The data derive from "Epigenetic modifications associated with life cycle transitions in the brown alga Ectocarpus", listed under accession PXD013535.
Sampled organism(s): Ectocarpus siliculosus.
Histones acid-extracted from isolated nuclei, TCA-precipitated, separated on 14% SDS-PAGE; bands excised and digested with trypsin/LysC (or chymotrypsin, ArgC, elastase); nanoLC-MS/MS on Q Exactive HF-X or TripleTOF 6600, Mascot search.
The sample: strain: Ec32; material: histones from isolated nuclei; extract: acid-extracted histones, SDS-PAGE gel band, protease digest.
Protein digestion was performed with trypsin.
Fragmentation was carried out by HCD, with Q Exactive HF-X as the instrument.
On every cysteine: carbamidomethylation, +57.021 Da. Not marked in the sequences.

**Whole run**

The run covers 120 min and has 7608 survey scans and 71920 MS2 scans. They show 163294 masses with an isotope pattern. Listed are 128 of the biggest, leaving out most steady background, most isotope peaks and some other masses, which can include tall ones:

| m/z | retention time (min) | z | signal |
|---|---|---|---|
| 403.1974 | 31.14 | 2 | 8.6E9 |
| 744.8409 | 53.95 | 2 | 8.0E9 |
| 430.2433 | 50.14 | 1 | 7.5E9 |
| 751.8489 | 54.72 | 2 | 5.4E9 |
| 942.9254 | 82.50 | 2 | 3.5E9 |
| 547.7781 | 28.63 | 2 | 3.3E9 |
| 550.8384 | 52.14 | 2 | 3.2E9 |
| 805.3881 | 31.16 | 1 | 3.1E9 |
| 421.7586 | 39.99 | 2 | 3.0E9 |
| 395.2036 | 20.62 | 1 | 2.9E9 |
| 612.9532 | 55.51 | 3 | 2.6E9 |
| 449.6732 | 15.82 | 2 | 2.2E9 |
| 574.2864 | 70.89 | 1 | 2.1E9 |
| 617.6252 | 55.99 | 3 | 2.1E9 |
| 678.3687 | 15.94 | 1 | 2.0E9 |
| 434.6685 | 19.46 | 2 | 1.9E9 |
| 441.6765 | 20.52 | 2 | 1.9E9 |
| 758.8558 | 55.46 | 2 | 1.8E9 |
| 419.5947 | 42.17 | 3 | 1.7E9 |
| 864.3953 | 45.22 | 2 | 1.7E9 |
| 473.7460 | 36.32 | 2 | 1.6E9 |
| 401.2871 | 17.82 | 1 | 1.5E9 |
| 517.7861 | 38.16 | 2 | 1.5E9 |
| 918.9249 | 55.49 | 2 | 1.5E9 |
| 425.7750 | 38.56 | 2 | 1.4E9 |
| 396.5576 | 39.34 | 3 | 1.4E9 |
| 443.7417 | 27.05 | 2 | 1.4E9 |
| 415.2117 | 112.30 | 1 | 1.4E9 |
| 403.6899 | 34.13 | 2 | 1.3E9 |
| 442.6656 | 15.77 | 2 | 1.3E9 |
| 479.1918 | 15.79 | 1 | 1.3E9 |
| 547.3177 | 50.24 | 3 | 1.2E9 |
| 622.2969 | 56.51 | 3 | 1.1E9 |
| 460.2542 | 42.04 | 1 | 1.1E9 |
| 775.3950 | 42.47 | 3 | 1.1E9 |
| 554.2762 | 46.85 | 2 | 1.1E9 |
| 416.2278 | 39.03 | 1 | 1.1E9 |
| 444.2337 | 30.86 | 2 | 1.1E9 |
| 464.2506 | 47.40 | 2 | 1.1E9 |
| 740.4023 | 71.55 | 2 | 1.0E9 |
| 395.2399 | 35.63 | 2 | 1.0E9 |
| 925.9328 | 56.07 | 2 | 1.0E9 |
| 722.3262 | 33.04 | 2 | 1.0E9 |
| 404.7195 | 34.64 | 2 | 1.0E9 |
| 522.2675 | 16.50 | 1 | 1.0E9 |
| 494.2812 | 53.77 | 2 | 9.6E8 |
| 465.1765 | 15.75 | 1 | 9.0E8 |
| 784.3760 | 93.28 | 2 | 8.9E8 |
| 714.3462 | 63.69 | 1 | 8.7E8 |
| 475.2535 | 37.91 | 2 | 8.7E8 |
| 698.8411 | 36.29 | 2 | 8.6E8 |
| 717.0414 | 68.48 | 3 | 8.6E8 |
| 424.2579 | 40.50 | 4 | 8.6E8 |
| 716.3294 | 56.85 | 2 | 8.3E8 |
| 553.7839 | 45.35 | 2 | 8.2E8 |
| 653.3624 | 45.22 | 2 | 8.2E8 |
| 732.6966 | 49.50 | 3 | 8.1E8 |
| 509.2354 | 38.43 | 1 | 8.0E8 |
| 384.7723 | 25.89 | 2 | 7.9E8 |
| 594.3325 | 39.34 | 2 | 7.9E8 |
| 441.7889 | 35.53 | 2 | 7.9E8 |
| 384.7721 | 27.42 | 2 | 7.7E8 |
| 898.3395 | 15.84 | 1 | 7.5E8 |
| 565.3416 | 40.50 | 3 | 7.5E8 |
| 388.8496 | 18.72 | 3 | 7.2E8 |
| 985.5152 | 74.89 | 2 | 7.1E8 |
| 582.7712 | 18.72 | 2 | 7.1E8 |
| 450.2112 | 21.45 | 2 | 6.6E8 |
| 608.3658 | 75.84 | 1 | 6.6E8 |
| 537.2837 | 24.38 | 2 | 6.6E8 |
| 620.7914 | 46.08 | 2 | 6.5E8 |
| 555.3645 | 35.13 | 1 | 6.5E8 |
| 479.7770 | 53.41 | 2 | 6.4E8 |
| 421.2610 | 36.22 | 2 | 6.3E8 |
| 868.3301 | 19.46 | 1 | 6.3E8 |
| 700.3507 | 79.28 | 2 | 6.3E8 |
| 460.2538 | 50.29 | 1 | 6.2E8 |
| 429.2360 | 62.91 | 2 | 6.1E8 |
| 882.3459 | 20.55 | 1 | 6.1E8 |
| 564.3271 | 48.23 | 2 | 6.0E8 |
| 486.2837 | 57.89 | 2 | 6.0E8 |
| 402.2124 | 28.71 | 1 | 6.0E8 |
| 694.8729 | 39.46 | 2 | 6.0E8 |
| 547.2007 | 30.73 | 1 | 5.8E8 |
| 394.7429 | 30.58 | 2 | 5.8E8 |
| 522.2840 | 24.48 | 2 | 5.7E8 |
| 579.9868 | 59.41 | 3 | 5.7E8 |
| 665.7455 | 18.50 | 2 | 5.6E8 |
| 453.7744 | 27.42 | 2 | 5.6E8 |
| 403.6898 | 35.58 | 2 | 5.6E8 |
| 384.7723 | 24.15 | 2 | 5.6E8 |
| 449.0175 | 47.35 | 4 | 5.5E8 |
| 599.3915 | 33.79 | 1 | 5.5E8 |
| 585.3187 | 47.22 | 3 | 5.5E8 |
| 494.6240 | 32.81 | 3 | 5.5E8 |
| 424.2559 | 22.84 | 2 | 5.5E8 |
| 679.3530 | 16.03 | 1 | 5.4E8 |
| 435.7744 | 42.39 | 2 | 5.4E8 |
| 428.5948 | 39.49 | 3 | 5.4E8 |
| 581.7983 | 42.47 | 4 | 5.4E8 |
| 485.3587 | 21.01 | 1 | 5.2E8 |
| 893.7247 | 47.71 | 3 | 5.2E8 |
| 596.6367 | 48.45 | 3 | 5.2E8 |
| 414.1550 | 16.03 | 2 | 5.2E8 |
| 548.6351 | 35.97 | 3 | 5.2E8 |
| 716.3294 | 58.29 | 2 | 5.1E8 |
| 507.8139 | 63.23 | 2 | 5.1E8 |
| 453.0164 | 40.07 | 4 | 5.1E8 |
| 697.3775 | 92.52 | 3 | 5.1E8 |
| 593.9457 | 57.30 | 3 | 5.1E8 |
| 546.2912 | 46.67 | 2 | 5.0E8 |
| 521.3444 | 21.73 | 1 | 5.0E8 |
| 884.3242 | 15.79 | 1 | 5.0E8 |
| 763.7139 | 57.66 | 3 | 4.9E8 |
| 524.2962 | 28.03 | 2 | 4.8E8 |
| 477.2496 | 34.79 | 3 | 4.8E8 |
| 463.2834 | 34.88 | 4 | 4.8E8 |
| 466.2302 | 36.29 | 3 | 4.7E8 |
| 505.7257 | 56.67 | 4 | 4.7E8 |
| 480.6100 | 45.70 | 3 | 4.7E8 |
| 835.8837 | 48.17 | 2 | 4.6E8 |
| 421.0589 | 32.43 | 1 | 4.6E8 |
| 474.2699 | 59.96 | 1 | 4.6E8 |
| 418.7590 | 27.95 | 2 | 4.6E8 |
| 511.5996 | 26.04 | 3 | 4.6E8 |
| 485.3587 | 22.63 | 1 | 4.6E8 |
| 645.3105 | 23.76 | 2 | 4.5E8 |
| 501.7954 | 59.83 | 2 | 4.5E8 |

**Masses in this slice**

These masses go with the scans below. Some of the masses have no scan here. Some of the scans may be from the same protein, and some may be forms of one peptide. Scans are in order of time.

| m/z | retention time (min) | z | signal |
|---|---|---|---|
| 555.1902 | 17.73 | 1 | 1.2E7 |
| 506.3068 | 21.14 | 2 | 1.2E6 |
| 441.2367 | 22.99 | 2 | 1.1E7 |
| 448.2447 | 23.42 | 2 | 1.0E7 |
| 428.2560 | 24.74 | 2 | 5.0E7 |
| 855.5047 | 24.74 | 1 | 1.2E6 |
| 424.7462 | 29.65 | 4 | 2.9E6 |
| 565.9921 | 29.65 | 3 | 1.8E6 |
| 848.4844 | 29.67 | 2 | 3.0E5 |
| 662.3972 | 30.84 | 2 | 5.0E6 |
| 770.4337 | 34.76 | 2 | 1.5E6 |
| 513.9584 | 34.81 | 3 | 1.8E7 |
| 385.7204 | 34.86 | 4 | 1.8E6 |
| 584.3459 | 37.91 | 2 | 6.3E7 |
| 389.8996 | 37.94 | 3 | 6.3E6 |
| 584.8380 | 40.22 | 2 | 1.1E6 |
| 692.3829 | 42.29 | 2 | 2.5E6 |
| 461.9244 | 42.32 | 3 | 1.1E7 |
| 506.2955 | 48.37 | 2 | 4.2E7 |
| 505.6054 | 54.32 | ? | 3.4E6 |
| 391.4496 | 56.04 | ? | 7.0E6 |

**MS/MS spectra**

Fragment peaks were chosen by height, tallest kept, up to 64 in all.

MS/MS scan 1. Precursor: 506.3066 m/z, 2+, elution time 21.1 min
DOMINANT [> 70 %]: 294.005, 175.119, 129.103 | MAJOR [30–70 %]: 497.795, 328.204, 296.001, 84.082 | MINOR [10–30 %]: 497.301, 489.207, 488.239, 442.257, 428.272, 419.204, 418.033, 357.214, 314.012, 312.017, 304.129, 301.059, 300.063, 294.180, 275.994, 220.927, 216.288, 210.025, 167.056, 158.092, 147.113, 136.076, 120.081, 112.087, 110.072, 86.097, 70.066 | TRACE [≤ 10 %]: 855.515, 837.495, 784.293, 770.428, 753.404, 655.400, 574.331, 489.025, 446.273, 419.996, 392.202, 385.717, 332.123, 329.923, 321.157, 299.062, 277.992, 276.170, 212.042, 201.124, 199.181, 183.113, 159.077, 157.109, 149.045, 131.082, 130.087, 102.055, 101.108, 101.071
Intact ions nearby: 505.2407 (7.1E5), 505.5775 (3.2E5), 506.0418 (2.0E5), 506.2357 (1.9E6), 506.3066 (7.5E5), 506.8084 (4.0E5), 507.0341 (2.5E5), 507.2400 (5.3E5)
Likeliest peptide: KLDNLPRR
How sure: 0.95
Alternatives: n/a
Protein: Ribosomal protein L35, isoform CRA_b (Esi_0026_0025, D8LJI2)
Matched peaks: y1+ at 175.119, precursor-NH3++ at 497.795, y5++ at 328.204, imm K-NH3 at 84.082, imm L/I at 86.097, precursor-H2O++ at 497.301, y1-NH3+ at 158.092, y3+ at 428.272, imm P at 70.066, imm R-NH3 at 112.087, y7++ at 442.257, b3+ at 357.214, b7+ at 837.495, y6++ at 385.717, y5+ at 655.400, y1-H2O+ at 157.109, y6+ at 770.428, a1+ at 101.108, y6-NH3+ at 753.404

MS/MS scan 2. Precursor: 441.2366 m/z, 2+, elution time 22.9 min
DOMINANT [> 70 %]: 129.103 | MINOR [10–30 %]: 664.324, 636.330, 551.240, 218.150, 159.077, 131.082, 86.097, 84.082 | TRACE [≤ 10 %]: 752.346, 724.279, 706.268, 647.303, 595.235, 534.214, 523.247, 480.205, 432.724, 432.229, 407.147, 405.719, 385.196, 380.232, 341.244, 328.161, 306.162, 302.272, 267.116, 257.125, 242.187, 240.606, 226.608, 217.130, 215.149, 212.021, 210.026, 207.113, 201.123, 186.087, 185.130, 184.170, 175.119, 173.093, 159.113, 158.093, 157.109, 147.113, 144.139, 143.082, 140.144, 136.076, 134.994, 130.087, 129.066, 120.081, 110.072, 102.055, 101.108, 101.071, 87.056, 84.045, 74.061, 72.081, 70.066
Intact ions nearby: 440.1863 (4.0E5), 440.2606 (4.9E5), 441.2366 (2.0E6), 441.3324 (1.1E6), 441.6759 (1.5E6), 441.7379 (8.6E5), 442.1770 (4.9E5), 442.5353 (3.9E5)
Likeliest peptide: not identified

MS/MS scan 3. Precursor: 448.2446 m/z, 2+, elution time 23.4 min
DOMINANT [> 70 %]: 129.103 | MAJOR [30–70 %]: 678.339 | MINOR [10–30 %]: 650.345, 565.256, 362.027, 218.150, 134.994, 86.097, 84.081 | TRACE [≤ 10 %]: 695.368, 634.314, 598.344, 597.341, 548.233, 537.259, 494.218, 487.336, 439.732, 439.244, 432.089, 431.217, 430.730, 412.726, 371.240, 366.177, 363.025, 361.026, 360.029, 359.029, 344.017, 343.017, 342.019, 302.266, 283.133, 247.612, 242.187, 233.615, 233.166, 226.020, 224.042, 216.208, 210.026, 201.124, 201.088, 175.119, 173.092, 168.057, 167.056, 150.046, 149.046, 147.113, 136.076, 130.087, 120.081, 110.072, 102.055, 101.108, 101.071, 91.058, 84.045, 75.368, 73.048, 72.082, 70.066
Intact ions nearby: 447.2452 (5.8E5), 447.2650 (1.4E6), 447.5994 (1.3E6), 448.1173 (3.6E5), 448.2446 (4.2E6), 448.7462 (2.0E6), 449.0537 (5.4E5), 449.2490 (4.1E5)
Likeliest peptide: unassigned

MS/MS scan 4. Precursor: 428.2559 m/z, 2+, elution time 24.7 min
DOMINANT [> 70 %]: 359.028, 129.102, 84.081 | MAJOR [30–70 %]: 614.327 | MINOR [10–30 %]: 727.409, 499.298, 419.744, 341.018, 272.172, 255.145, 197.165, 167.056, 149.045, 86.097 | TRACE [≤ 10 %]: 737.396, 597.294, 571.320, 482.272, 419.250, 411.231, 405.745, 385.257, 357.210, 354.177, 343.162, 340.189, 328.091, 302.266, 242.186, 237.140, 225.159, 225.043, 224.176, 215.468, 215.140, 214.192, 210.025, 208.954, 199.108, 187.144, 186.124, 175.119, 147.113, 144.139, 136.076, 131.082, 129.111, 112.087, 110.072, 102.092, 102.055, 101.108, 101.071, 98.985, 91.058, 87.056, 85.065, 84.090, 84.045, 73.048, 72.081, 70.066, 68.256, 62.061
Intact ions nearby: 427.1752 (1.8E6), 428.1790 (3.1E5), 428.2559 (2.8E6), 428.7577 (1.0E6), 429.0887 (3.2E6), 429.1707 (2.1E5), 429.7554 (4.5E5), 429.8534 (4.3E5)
Against scan 1, this peptide measures about 156.10 Da lighter. Recurring here: that scan's b3+ and y1+. Shifted by that mass: that scan's y3+ to 272.172 (y2+ here), y5+ to 499.298 (y4+ here), y6+ to 614.327 (y5+ here).
Likeliest peptide: KLDNLPR
How sure: 0.99
Alternatives: n/a
Protein: Ribosomal protein L35, isoform CRA_b (Esi_0026_0025, D8LJI2)
Matched peaks: imm K-NH3 at 84.081, y5+ at 614.327, y4+ at 499.298, precursor-NH3++ at 419.744, y6+ at 727.409, imm L/I at 86.097, y2-NH3+ at 255.145, y2+ at 272.172, a1+ at 101.108, y1+ at 175.119, imm P at 70.066, b2+ at 242.186, b2-H2O+ at 224.176, b3+ at 357.210, b2-NH3+ at 225.159, y3+ at 385.257, y4-NH3+ at 482.272, b3-NH3+ at 340.189, LDN internal at 343.162, imm R-NH3 at 112.087, imm N at 87.056, a2+ at 214.192, precursor-H2O++ at 419.250, y5-NH3+ at 597.294

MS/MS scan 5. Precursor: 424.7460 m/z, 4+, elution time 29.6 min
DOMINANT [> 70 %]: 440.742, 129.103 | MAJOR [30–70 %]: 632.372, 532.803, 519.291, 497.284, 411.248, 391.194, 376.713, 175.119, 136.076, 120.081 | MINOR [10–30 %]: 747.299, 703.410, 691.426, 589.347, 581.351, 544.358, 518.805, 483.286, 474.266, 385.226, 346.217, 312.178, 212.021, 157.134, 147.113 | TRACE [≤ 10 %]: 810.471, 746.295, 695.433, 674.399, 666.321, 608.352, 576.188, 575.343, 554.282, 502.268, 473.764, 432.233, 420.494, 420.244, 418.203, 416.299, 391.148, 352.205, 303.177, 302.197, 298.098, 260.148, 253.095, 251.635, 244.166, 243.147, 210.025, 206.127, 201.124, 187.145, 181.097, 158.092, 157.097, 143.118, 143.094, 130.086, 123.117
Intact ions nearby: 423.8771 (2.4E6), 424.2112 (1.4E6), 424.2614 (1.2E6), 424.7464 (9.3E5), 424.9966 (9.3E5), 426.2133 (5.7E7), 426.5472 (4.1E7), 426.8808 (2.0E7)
Likeliest peptide: RRLNPDQLAIKTDR
How sure: 0.99
Alternatives: n/a
Protein: Ribosomal protein L35, isoform CRA_b (Esi_0026_0025, D8LJI2)
Matched peaks: b7++ at 440.742, b9++ at 532.803, y4+ at 519.291, b6++ at 376.713, y1+ at 175.119, b8++ at 497.284, y3+ at 391.194, y5+ at 632.372, y6+ at 703.410, b10++ at 589.347, y4++ at 260.148, precursor-NH3++++ at 420.494, y4-NH3++ at 251.635, y4-NH3+ at 502.268, y1-NH3+ at 158.092, precursor-H2O++++ at 420.244, b7-NH3++ at 432.233

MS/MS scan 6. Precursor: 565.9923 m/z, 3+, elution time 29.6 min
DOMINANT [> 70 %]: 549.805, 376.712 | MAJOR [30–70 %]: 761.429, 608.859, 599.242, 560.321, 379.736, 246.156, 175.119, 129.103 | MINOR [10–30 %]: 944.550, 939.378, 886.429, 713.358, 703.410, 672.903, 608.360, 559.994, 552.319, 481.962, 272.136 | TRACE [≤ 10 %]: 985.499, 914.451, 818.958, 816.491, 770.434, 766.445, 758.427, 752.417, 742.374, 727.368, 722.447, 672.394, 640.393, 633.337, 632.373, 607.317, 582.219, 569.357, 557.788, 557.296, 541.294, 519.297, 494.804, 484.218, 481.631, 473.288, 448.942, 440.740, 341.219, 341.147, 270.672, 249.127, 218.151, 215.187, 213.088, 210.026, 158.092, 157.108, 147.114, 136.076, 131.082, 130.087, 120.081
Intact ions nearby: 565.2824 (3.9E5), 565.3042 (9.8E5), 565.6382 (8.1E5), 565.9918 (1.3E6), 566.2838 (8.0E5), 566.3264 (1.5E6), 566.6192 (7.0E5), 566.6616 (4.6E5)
Same neutral mass as scan 5, at another charge and at about the same time. Recurring here: that scan's b6++, b7++, y1+, y5+ and y6+.
Likeliest peptide: RRLNPDQLAIKTDR
How sure: 0.99
Alternatives: n/a
Protein: Ribosomal protein L35, isoform CRA_b (Esi_0026_0025, D8LJI2)
Matched peaks: b6++ at 376.712, y1+ at 175.119, precursor-NH3+++ at 560.321, b13++ at 761.429, y8+ at 944.550, y2-H2O+ at 272.136, precursor-H2O+++ at 559.994, y6+ at 703.410, b7++ at 440.740, y5+ at 632.373, y7+ at 816.491, b4++ at 270.672, PDQ internal at 341.147, b2++ at 157.108, y13++ at 770.434, b6+ at 752.417, y1-NH3+ at 158.092

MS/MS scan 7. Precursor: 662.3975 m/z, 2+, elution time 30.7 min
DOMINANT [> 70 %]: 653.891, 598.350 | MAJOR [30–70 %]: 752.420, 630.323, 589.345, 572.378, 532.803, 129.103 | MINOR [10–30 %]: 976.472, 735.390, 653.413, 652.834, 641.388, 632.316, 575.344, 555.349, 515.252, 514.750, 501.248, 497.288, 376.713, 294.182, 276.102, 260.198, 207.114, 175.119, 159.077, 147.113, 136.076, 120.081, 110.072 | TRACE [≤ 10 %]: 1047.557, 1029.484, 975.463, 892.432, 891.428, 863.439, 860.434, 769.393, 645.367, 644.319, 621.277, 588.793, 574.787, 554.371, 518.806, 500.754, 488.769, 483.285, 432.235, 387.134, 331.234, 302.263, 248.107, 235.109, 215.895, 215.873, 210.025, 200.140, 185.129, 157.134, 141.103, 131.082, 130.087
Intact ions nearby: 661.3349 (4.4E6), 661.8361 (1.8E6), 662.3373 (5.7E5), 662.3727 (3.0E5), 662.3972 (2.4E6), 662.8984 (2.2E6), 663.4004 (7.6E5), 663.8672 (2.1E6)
Relative to scan 5, the neutral mass is about 372.17 Da lighter. The peaks in common include scan 5's b6++, b8++, b9++ and b10++. Shifted by that mass: that scan's y4+ to 147.113 (y1+ here), y5+ to 260.198 (y2+ here), y6+ to 331.234 (y3+ here).
Likeliest peptide: RRLNPDQLAIK
How sure: 0.70
Alternatives: n/a
Protein: Ribosomal protein L35, isoform CRA_b (Esi_0026_0025, D8LJI2), if the peptide is right
Matched peaks: precursor-NH3++ at 653.891, b9++ at 532.803, y1-H2O+ at 129.103, b6+ at 752.420, y5+ at 572.378, b10++ at 589.345, y1+ at 147.113, b6++ at 376.713, y2+ at 260.198, b8++ at 497.288, y10-H2O++ at 575.344, y5-NH3+ at 555.349, b6-NH3+ at 735.390, y1-NH3+ at 130.087, y3+ at 331.234, b8-NH3++ at 488.769

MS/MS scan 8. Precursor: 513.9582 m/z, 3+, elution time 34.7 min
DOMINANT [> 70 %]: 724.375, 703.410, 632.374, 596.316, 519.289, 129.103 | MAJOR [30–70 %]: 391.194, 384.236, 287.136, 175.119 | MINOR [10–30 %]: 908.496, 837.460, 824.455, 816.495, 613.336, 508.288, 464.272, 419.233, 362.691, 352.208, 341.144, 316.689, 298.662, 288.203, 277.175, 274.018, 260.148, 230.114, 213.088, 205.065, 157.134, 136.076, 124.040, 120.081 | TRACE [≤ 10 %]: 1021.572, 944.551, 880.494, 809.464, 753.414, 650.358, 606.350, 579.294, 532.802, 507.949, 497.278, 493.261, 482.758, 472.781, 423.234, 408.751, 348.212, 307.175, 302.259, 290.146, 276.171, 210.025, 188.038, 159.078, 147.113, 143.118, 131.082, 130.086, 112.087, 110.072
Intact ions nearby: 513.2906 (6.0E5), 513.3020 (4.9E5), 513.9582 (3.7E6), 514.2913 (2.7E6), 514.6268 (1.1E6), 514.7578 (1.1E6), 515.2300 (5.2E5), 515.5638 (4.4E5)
Relative to scan 5, this peptide measures about 156.10 Da lighter. Recurring here: that scan's y1+, y3+, y4+, y4++, y5+ and y6+. Moved by the same mass, divided by the ion's charge: scan 5's b6++ to 298.662 (b5++ here), b7++ to 362.691 (b6++ here), b8++ to 419.233 (b7++ here).
Likeliest peptide: RLNPDQLAIKTDR
How sure: 0.99
Alternatives: n/a
Protein: Ribosomal protein L35, isoform CRA_b (Esi_0026_0025, D8LJI2)
Matched peaks: b6+ at 724.375, y6+ at 703.410, b5+ at 596.316, y4+ at 519.289, y5+ at 632.374, b3+ at 384.236, y1+ at 175.119, y3+ at 391.194, b8+ at 908.496, b6++ at 362.691, b7+ at 837.460, b5++ at 298.662, y7+ at 816.495, y6++ at 352.208, y8-NH3++ at 464.272, precursor-NH3+++ at 508.288, PDQ internal at 341.144, y5++ at 316.689, PD internal at 213.088, b7++ at 419.233, y4++ at 260.148, y7++ at 408.751, a7+ at 809.464, y2+ at 290.146, imm R-NH3 at 112.087, b9+ at 1021.572, b5-NH3+ at 579.294, y8+ at 944.551, y8++ at 472.781

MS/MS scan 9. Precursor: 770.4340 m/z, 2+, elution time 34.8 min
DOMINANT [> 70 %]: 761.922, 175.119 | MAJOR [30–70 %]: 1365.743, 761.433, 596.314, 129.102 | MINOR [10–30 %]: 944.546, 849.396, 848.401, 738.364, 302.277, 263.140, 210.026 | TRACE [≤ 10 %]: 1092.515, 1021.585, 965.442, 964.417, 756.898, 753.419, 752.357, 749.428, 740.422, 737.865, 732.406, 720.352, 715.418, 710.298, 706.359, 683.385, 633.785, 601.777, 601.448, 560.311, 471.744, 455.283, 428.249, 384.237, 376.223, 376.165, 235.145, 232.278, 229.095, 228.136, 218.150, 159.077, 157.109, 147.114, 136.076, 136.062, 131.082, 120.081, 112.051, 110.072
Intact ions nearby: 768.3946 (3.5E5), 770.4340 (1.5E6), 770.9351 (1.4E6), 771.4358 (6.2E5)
The same neutral mass as scan 8, at another charge and at about the same time. Recurring here: scan 8's b3+, b5+, b9+, y1+ and y8+.
Likeliest peptide: RLNPDQLAIKTDR
How sure: 0.90
Alternatives: n/a
Protein: Ribosomal protein L35, isoform CRA_b (Esi_0026_0025, D8LJI2)
Matched peaks: precursor-NH3++ at 761.922, y1+ at 175.119, b5+ at 596.314, b12+ at 1365.743, precursor-H2O++ at 761.433, y8+ at 944.546, b6-H2O+ at 706.359, b9+ at 1021.585, b12++ at 683.385, b3+ at 384.237, y1-H2O+ at 157.109, LN internal at 228.136

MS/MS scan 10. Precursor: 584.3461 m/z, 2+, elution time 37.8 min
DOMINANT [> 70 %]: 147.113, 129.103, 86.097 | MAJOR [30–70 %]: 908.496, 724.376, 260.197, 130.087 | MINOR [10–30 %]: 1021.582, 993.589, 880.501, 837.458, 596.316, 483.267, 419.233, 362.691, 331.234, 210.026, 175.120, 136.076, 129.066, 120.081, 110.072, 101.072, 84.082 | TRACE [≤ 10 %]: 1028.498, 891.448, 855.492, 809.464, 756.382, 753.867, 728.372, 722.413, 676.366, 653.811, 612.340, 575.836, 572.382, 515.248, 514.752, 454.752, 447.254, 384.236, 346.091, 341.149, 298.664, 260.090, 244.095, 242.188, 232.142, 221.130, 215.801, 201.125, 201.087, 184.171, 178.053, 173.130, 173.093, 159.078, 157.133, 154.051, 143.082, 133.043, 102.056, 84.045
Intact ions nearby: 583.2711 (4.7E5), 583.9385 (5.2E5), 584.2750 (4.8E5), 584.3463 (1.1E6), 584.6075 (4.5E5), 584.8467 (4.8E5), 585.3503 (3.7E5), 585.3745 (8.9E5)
Against scan 8, this peptide measures about 372.18 Da lighter. Recurring here: scan 8's b5+, b5++, b6+, b6++, b7+, b7++, b8+ and b9+. Moved by the same mass: scan 8's y4+ to 147.113 (y1+ here), y5+ to 260.197 (y2+ here), y6+ to 331.234 (y3+ here), y8+ to 572.382 (y5+ here).
Likeliest peptide: RLNPDQLAIK
How sure: 0.99
Alternatives: n/a
Protein: Ribosomal protein L35, isoform CRA_b (Esi_0026_0025, D8LJI2)
Matched peaks: imm L/I at 86.097, y1+ at 147.113, y1-H2O+ at 129.103, b8+ at 908.496, b6+ at 724.376, y1-NH3+ at 130.087, y2+ at 260.197, b5+ at 596.316, imm K-NH3 at 84.082, b7++ at 419.233, b6++ at 362.691, b9+ at 1021.582, b7+ at 837.458, imm Q at 101.072, a9+ at 993.589, y3+ at 331.234, a8+ at 880.501, b8++ at 454.752, b3+ at 384.236, imm Q-NH3 at 84.045, precursor-NH3++ at 575.836, a7+ at 809.464, b5++ at 298.664, y5+ at 572.382, y2-H2O+ at 242.188, DQ internal at 244.095, PDQ internal at 341.149

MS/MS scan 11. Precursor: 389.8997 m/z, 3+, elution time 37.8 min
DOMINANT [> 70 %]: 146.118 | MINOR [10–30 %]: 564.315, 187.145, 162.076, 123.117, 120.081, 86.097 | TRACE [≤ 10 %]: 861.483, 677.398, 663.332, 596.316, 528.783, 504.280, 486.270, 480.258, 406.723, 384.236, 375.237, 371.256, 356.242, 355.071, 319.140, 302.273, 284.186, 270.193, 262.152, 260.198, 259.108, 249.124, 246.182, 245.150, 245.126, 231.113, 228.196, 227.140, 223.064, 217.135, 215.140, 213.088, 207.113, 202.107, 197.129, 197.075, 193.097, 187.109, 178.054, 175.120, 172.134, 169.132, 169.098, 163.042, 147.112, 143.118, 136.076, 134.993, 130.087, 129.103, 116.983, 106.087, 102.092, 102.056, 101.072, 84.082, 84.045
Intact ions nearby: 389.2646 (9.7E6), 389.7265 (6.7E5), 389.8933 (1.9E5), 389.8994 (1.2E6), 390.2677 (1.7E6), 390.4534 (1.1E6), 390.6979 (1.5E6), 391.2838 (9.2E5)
Same neutral mass as scan 10, at another charge and at about the same time. The peaks in common include scan 10's b3+, b5+, y1+ and y2+.
Likeliest peptide: RLNPDQLAIK
How sure: 0.90
Alternatives: n/a
Protein: Ribosomal protein L35, isoform CRA_b (Esi_0026_0025, D8LJI2)
Matched peaks: imm L/I at 86.097, y1-H2O+ at 129.103, b3+ at 384.236, imm K-NH3 at 84.082, y1+ at 147.112, y1-NH3+ at 130.087, imm Q-NH3 at 84.045, imm Q at 101.072, b2+ at 270.193, a3+ at 356.242, b5+ at 596.316, y2+ at 260.198

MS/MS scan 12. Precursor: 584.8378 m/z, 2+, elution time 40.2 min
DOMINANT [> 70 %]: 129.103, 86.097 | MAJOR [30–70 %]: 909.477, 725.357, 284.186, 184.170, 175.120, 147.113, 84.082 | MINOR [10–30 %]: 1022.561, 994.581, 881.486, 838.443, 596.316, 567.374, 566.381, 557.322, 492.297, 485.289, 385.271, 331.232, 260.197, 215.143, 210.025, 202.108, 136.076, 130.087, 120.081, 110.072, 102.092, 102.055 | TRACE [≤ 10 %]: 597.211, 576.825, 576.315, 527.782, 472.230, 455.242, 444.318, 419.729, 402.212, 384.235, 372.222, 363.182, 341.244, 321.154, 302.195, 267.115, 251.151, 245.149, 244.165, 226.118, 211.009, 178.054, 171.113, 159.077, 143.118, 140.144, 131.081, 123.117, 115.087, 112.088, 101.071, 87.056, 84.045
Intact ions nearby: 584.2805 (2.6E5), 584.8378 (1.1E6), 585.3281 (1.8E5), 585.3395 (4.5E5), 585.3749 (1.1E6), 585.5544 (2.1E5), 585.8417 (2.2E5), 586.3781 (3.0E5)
Compared with scan 10, the neutral mass is about 0.98 Da heavier. Recurring here: that scan's b3+, b5+, y1+, y2+ and y3+. Shifted by that mass, divided by the ion's charge: scan 10's b6+ to 725.357, b6++ to 363.182, b7+ to 838.443, b8+ to 909.477, b8++ to 455.242.
Likeliest peptide: RLNPDQ(deam)LAIK
How sure: 0.99
Alternatives: n/a
Protein: Ribosomal protein L35, isoform CRA_b (Esi_0026_0025, D8LJI2)
Matched peaks: imm L/I at 86.097, y1-H2O+ at 129.103, y1+ at 147.113, b8+ at 909.477, imm K-NH3 at 84.082, b6+ at 725.357, y1-NH3+ at 130.087, y2+ at 260.197, b7+ at 838.443, b9+ at 1022.561, b5+ at 596.316, a8+ at 881.486, y3+ at 331.232, b6++ at 363.182, b3+ at 384.235, imm N at 87.056, imm R-NH3 at 112.088, y4+ at 444.318, b8++ at 455.242

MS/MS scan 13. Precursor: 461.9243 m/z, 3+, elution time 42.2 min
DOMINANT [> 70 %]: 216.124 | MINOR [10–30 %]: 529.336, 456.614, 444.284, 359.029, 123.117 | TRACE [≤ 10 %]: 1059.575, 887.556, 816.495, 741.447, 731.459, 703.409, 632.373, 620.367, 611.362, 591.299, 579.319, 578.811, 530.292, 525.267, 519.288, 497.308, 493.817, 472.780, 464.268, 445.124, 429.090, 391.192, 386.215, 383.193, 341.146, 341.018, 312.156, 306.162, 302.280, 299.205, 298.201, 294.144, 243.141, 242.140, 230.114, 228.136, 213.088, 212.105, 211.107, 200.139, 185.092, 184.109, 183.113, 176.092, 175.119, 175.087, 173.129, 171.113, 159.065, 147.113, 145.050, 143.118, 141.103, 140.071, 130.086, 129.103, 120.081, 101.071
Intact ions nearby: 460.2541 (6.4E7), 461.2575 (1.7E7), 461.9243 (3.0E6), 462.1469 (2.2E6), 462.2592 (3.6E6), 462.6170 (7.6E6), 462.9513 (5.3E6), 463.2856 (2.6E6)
Compared with scan 8, this peptide measures about 156.10 Da lighter. Shared peaks include that scan's y1+, y3+, y4+, y5+, y6+, y7+ and y8++. Moved by the same mass: that scan's b3+ to 228.136 (b2+ here).
Likeliest peptide: LNPDQLAIKTDR
How sure: 0.99
Alternatives: n/a
Protein: Ribosomal protein L35, isoform CRA_b (Esi_0026_0025, D8LJI2)
Matched peaks: y10++ at 578.811, y1+ at 175.119, y6+ at 703.409, b2+ at 228.136, y7+ at 816.495, b2-NH3+ at 211.107, y5+ at 632.373, y9++ at 530.292, y4+ at 519.288, y3+ at 391.192, y8-NH3++ at 464.268, a2+ at 200.139, imm Q at 101.071, y8++ at 472.780, y10+++ at 386.215, y9+ at 1059.575

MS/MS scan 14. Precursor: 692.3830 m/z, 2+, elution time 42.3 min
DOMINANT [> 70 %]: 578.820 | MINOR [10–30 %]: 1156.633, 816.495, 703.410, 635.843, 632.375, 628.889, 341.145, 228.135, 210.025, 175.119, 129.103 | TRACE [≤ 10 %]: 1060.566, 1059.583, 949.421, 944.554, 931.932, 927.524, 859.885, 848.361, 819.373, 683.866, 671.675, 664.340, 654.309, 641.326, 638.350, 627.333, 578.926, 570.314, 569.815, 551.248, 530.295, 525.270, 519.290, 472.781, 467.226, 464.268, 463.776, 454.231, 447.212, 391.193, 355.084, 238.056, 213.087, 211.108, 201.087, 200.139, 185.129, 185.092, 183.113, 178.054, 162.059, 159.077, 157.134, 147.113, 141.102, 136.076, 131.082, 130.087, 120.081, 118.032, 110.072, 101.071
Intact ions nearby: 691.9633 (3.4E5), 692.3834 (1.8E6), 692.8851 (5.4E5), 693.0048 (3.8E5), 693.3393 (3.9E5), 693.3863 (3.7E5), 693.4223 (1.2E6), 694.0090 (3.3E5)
The same neutral mass as scan 13, in a different charge state and at about the same time. Recurring here: scan 13's y4+, y5+, y6+, y7+, y8++, y9+, y9++ and y10++.
Likeliest peptide: LNPDQLAIKTDR
How sure: 0.99
Alternatives: n/a
Protein: Ribosomal protein L35, isoform CRA_b (Esi_0026_0025, D8LJI2)
Matched peaks: y10++ at 578.820, y10+ at 1156.633, b2+ at 228.135, y6+ at 703.410, y1+ at 175.119, PDQ internal at 341.145, y5+ at 632.375, y7+ at 816.495, y11++ at 635.843, y4+ at 519.290, y8+ at 944.554, y8++ at 472.781, b2-NH3+ at 211.108, PD internal at 213.087, y3+ at 391.193, LA-CO internal at 157.134, PDQL internal at 454.231, y9+ at 1059.583, y10-H2O++ iso1 at 570.314, LA internal at 185.129, a2+ at 200.139, y8-NH3++ at 464.268, PDQLA internal at 525.270, y9++ at 530.295, y10-H2O++ at 569.815, y11-NH3++ at 627.333, precursor-NH3++ at 683.866, imm Q at 101.071, PD-CO internal at 185.092, y8-H2O++ at 463.776, y8-NH3+ at 927.524, PDQLAI internal at 638.350, b5-NH3+ at 551.248

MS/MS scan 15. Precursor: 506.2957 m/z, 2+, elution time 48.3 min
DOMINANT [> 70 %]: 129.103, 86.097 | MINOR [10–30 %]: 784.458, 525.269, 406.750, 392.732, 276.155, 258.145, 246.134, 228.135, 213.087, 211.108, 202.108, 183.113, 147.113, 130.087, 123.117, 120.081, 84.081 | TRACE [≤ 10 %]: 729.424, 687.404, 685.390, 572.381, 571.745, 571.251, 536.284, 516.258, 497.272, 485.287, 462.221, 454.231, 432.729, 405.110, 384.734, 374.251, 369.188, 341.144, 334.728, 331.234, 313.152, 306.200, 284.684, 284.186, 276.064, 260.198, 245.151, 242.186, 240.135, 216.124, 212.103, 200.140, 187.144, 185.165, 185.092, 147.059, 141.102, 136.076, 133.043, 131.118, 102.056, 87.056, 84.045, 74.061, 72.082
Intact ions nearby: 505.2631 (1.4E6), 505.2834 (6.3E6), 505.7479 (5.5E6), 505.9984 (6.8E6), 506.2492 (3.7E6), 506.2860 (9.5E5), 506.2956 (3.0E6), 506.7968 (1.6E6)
Relative to scan 11, this peptide measures about 156.10 Da lighter. Shared peaks include that scan's y1+ and y2+. Shifted by that mass: that scan's b3+ to 228.135 (b2+ here).
Likeliest peptide: LNPDQLAIK
How sure: 0.99
Alternatives: n/a
Protein: Ribosomal protein L35, isoform CRA_b (Esi_0026_0025, D8LJI2)
Matched peaks: y1-H2O+ at 129.103, imm L/I at 86.097, y7++ at 392.732, y7+ at 784.458, imm K-NH3 at 84.081, b2+ at 228.135, y1+ at 147.113, b2-NH3+ at 211.108, PDQLA internal at 525.269, y1-NH3+ at 130.087, a2+ at 200.140, y2-H2O+ at 242.186, PDQ internal at 341.144, imm N at 87.056, y6+ at 687.404, imm Q-NH3 at 84.045, y5+ at 572.381, y3+ at 331.234, y2+ at 260.198, PDQL internal at 454.231

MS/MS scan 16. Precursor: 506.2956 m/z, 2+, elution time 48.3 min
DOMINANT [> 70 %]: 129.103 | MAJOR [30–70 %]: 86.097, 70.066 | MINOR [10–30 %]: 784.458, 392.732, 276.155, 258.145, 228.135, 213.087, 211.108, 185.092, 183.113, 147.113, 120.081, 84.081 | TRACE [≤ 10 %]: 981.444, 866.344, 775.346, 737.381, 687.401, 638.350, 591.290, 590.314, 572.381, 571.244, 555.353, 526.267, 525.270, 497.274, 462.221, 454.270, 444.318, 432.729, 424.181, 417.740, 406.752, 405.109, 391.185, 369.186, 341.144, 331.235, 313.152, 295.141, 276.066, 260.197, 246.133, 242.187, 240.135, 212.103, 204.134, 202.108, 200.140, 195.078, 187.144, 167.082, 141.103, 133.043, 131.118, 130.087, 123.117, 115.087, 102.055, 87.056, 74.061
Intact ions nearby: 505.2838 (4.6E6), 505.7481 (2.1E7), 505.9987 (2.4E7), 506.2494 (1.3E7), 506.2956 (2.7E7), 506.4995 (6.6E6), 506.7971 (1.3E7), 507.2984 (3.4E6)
The same precursor as scan 15 and at about the same time. Shared peaks include that scan's b2+, y1+, y2+, y3+, y5+, y6+, y7+ and y7++.
Likeliest peptide: LNPDQLAIK
How sure: 0.99
Alternatives: n/a
Protein: Ribosomal protein L35, isoform CRA_b (Esi_0026_0025, D8LJI2)
Matched peaks: y1-H2O+ at 129.103, imm L/I at 86.097, imm P at 70.066, y7+ at 784.458, y7++ at 392.732, imm K-NH3 at 84.081, b2+ at 228.135, y1+ at 147.113, b2-NH3+ at 211.108, PDQLA internal at 525.270, y1-NH3+ at 130.087, PDQ internal at 341.144, y2-H2O+ at 242.187, a2+ at 200.140, y6+ at 687.401, y3+ at 331.235, PDQLAI internal at 638.350, y5+ at 572.381, imm N at 87.056, y4+ at 444.318, y5-NH3+ at 555.353, y2+ at 260.197

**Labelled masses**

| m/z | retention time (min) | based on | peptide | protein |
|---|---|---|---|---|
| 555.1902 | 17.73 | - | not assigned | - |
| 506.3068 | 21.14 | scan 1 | KLDNLPRR | Ribosomal protein L35, isoform CRA_b (D8LJI2) |
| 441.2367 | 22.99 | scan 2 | not assigned | - |
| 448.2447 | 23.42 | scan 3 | not assigned | - |
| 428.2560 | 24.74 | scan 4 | KLDNLPR | Ribosomal protein L35, isoform CRA_b (D8LJI2) |
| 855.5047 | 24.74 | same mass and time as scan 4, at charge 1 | KLDNLPR | Ribosomal protein L35, isoform CRA_b (D8LJI2) |
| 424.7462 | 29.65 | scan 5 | RRLNPDQLAIKTDR | Ribosomal protein L35, isoform CRA_b (D8LJI2) |
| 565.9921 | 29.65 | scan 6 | RRLNPDQLAIKTDR | Ribosomal protein L35, isoform CRA_b (D8LJI2) |
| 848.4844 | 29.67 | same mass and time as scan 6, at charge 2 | RRLNPDQLAIKTDR | Ribosomal protein L35, isoform CRA_b (D8LJI2) |
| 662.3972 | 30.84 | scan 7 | RRLNPDQLAIK (uncertain) | Ribosomal protein L35, isoform CRA_b (D8LJI2), if the peptide is right |
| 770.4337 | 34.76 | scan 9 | RLNPDQLAIKTDR | Ribosomal protein L35, isoform CRA_b (D8LJI2) |
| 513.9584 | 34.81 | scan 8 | RLNPDQLAIKTDR | Ribosomal protein L35, isoform CRA_b (D8LJI2) |
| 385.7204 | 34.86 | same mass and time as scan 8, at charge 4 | RLNPDQLAIKTDR | Ribosomal protein L35, isoform CRA_b (D8LJI2) |
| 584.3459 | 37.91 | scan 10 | RLNPDQLAIK | Ribosomal protein L35, isoform CRA_b (D8LJI2) |
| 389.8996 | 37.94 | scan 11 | RLNPDQLAIK | Ribosomal protein L35, isoform CRA_b (D8LJI2) |
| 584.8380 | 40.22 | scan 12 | RLNPDQ(deam)LAIK | Ribosomal protein L35, isoform CRA_b (D8LJI2) |
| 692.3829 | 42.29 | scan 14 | LNPDQLAIKTDR | Ribosomal protein L35, isoform CRA_b (D8LJI2) |
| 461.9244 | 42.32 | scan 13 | LNPDQLAIKTDR | Ribosomal protein L35, isoform CRA_b (D8LJI2) |
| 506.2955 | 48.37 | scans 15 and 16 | LNPDQLAIK | Ribosomal protein L35, isoform CRA_b (D8LJI2) |
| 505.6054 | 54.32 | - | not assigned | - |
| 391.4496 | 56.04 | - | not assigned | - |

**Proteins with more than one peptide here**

- Scans 1, 4, 5, 6, 8, 9, 10, 11, 12, 13, 14, 15 and 16: 7 peptides of Ribosomal protein L35, isoform CRA_b (Esi_0026_0025, D8LJI2). These scans cover residues 93-106 and 110-117 of its 123 residues. Scan 7 may belong here too.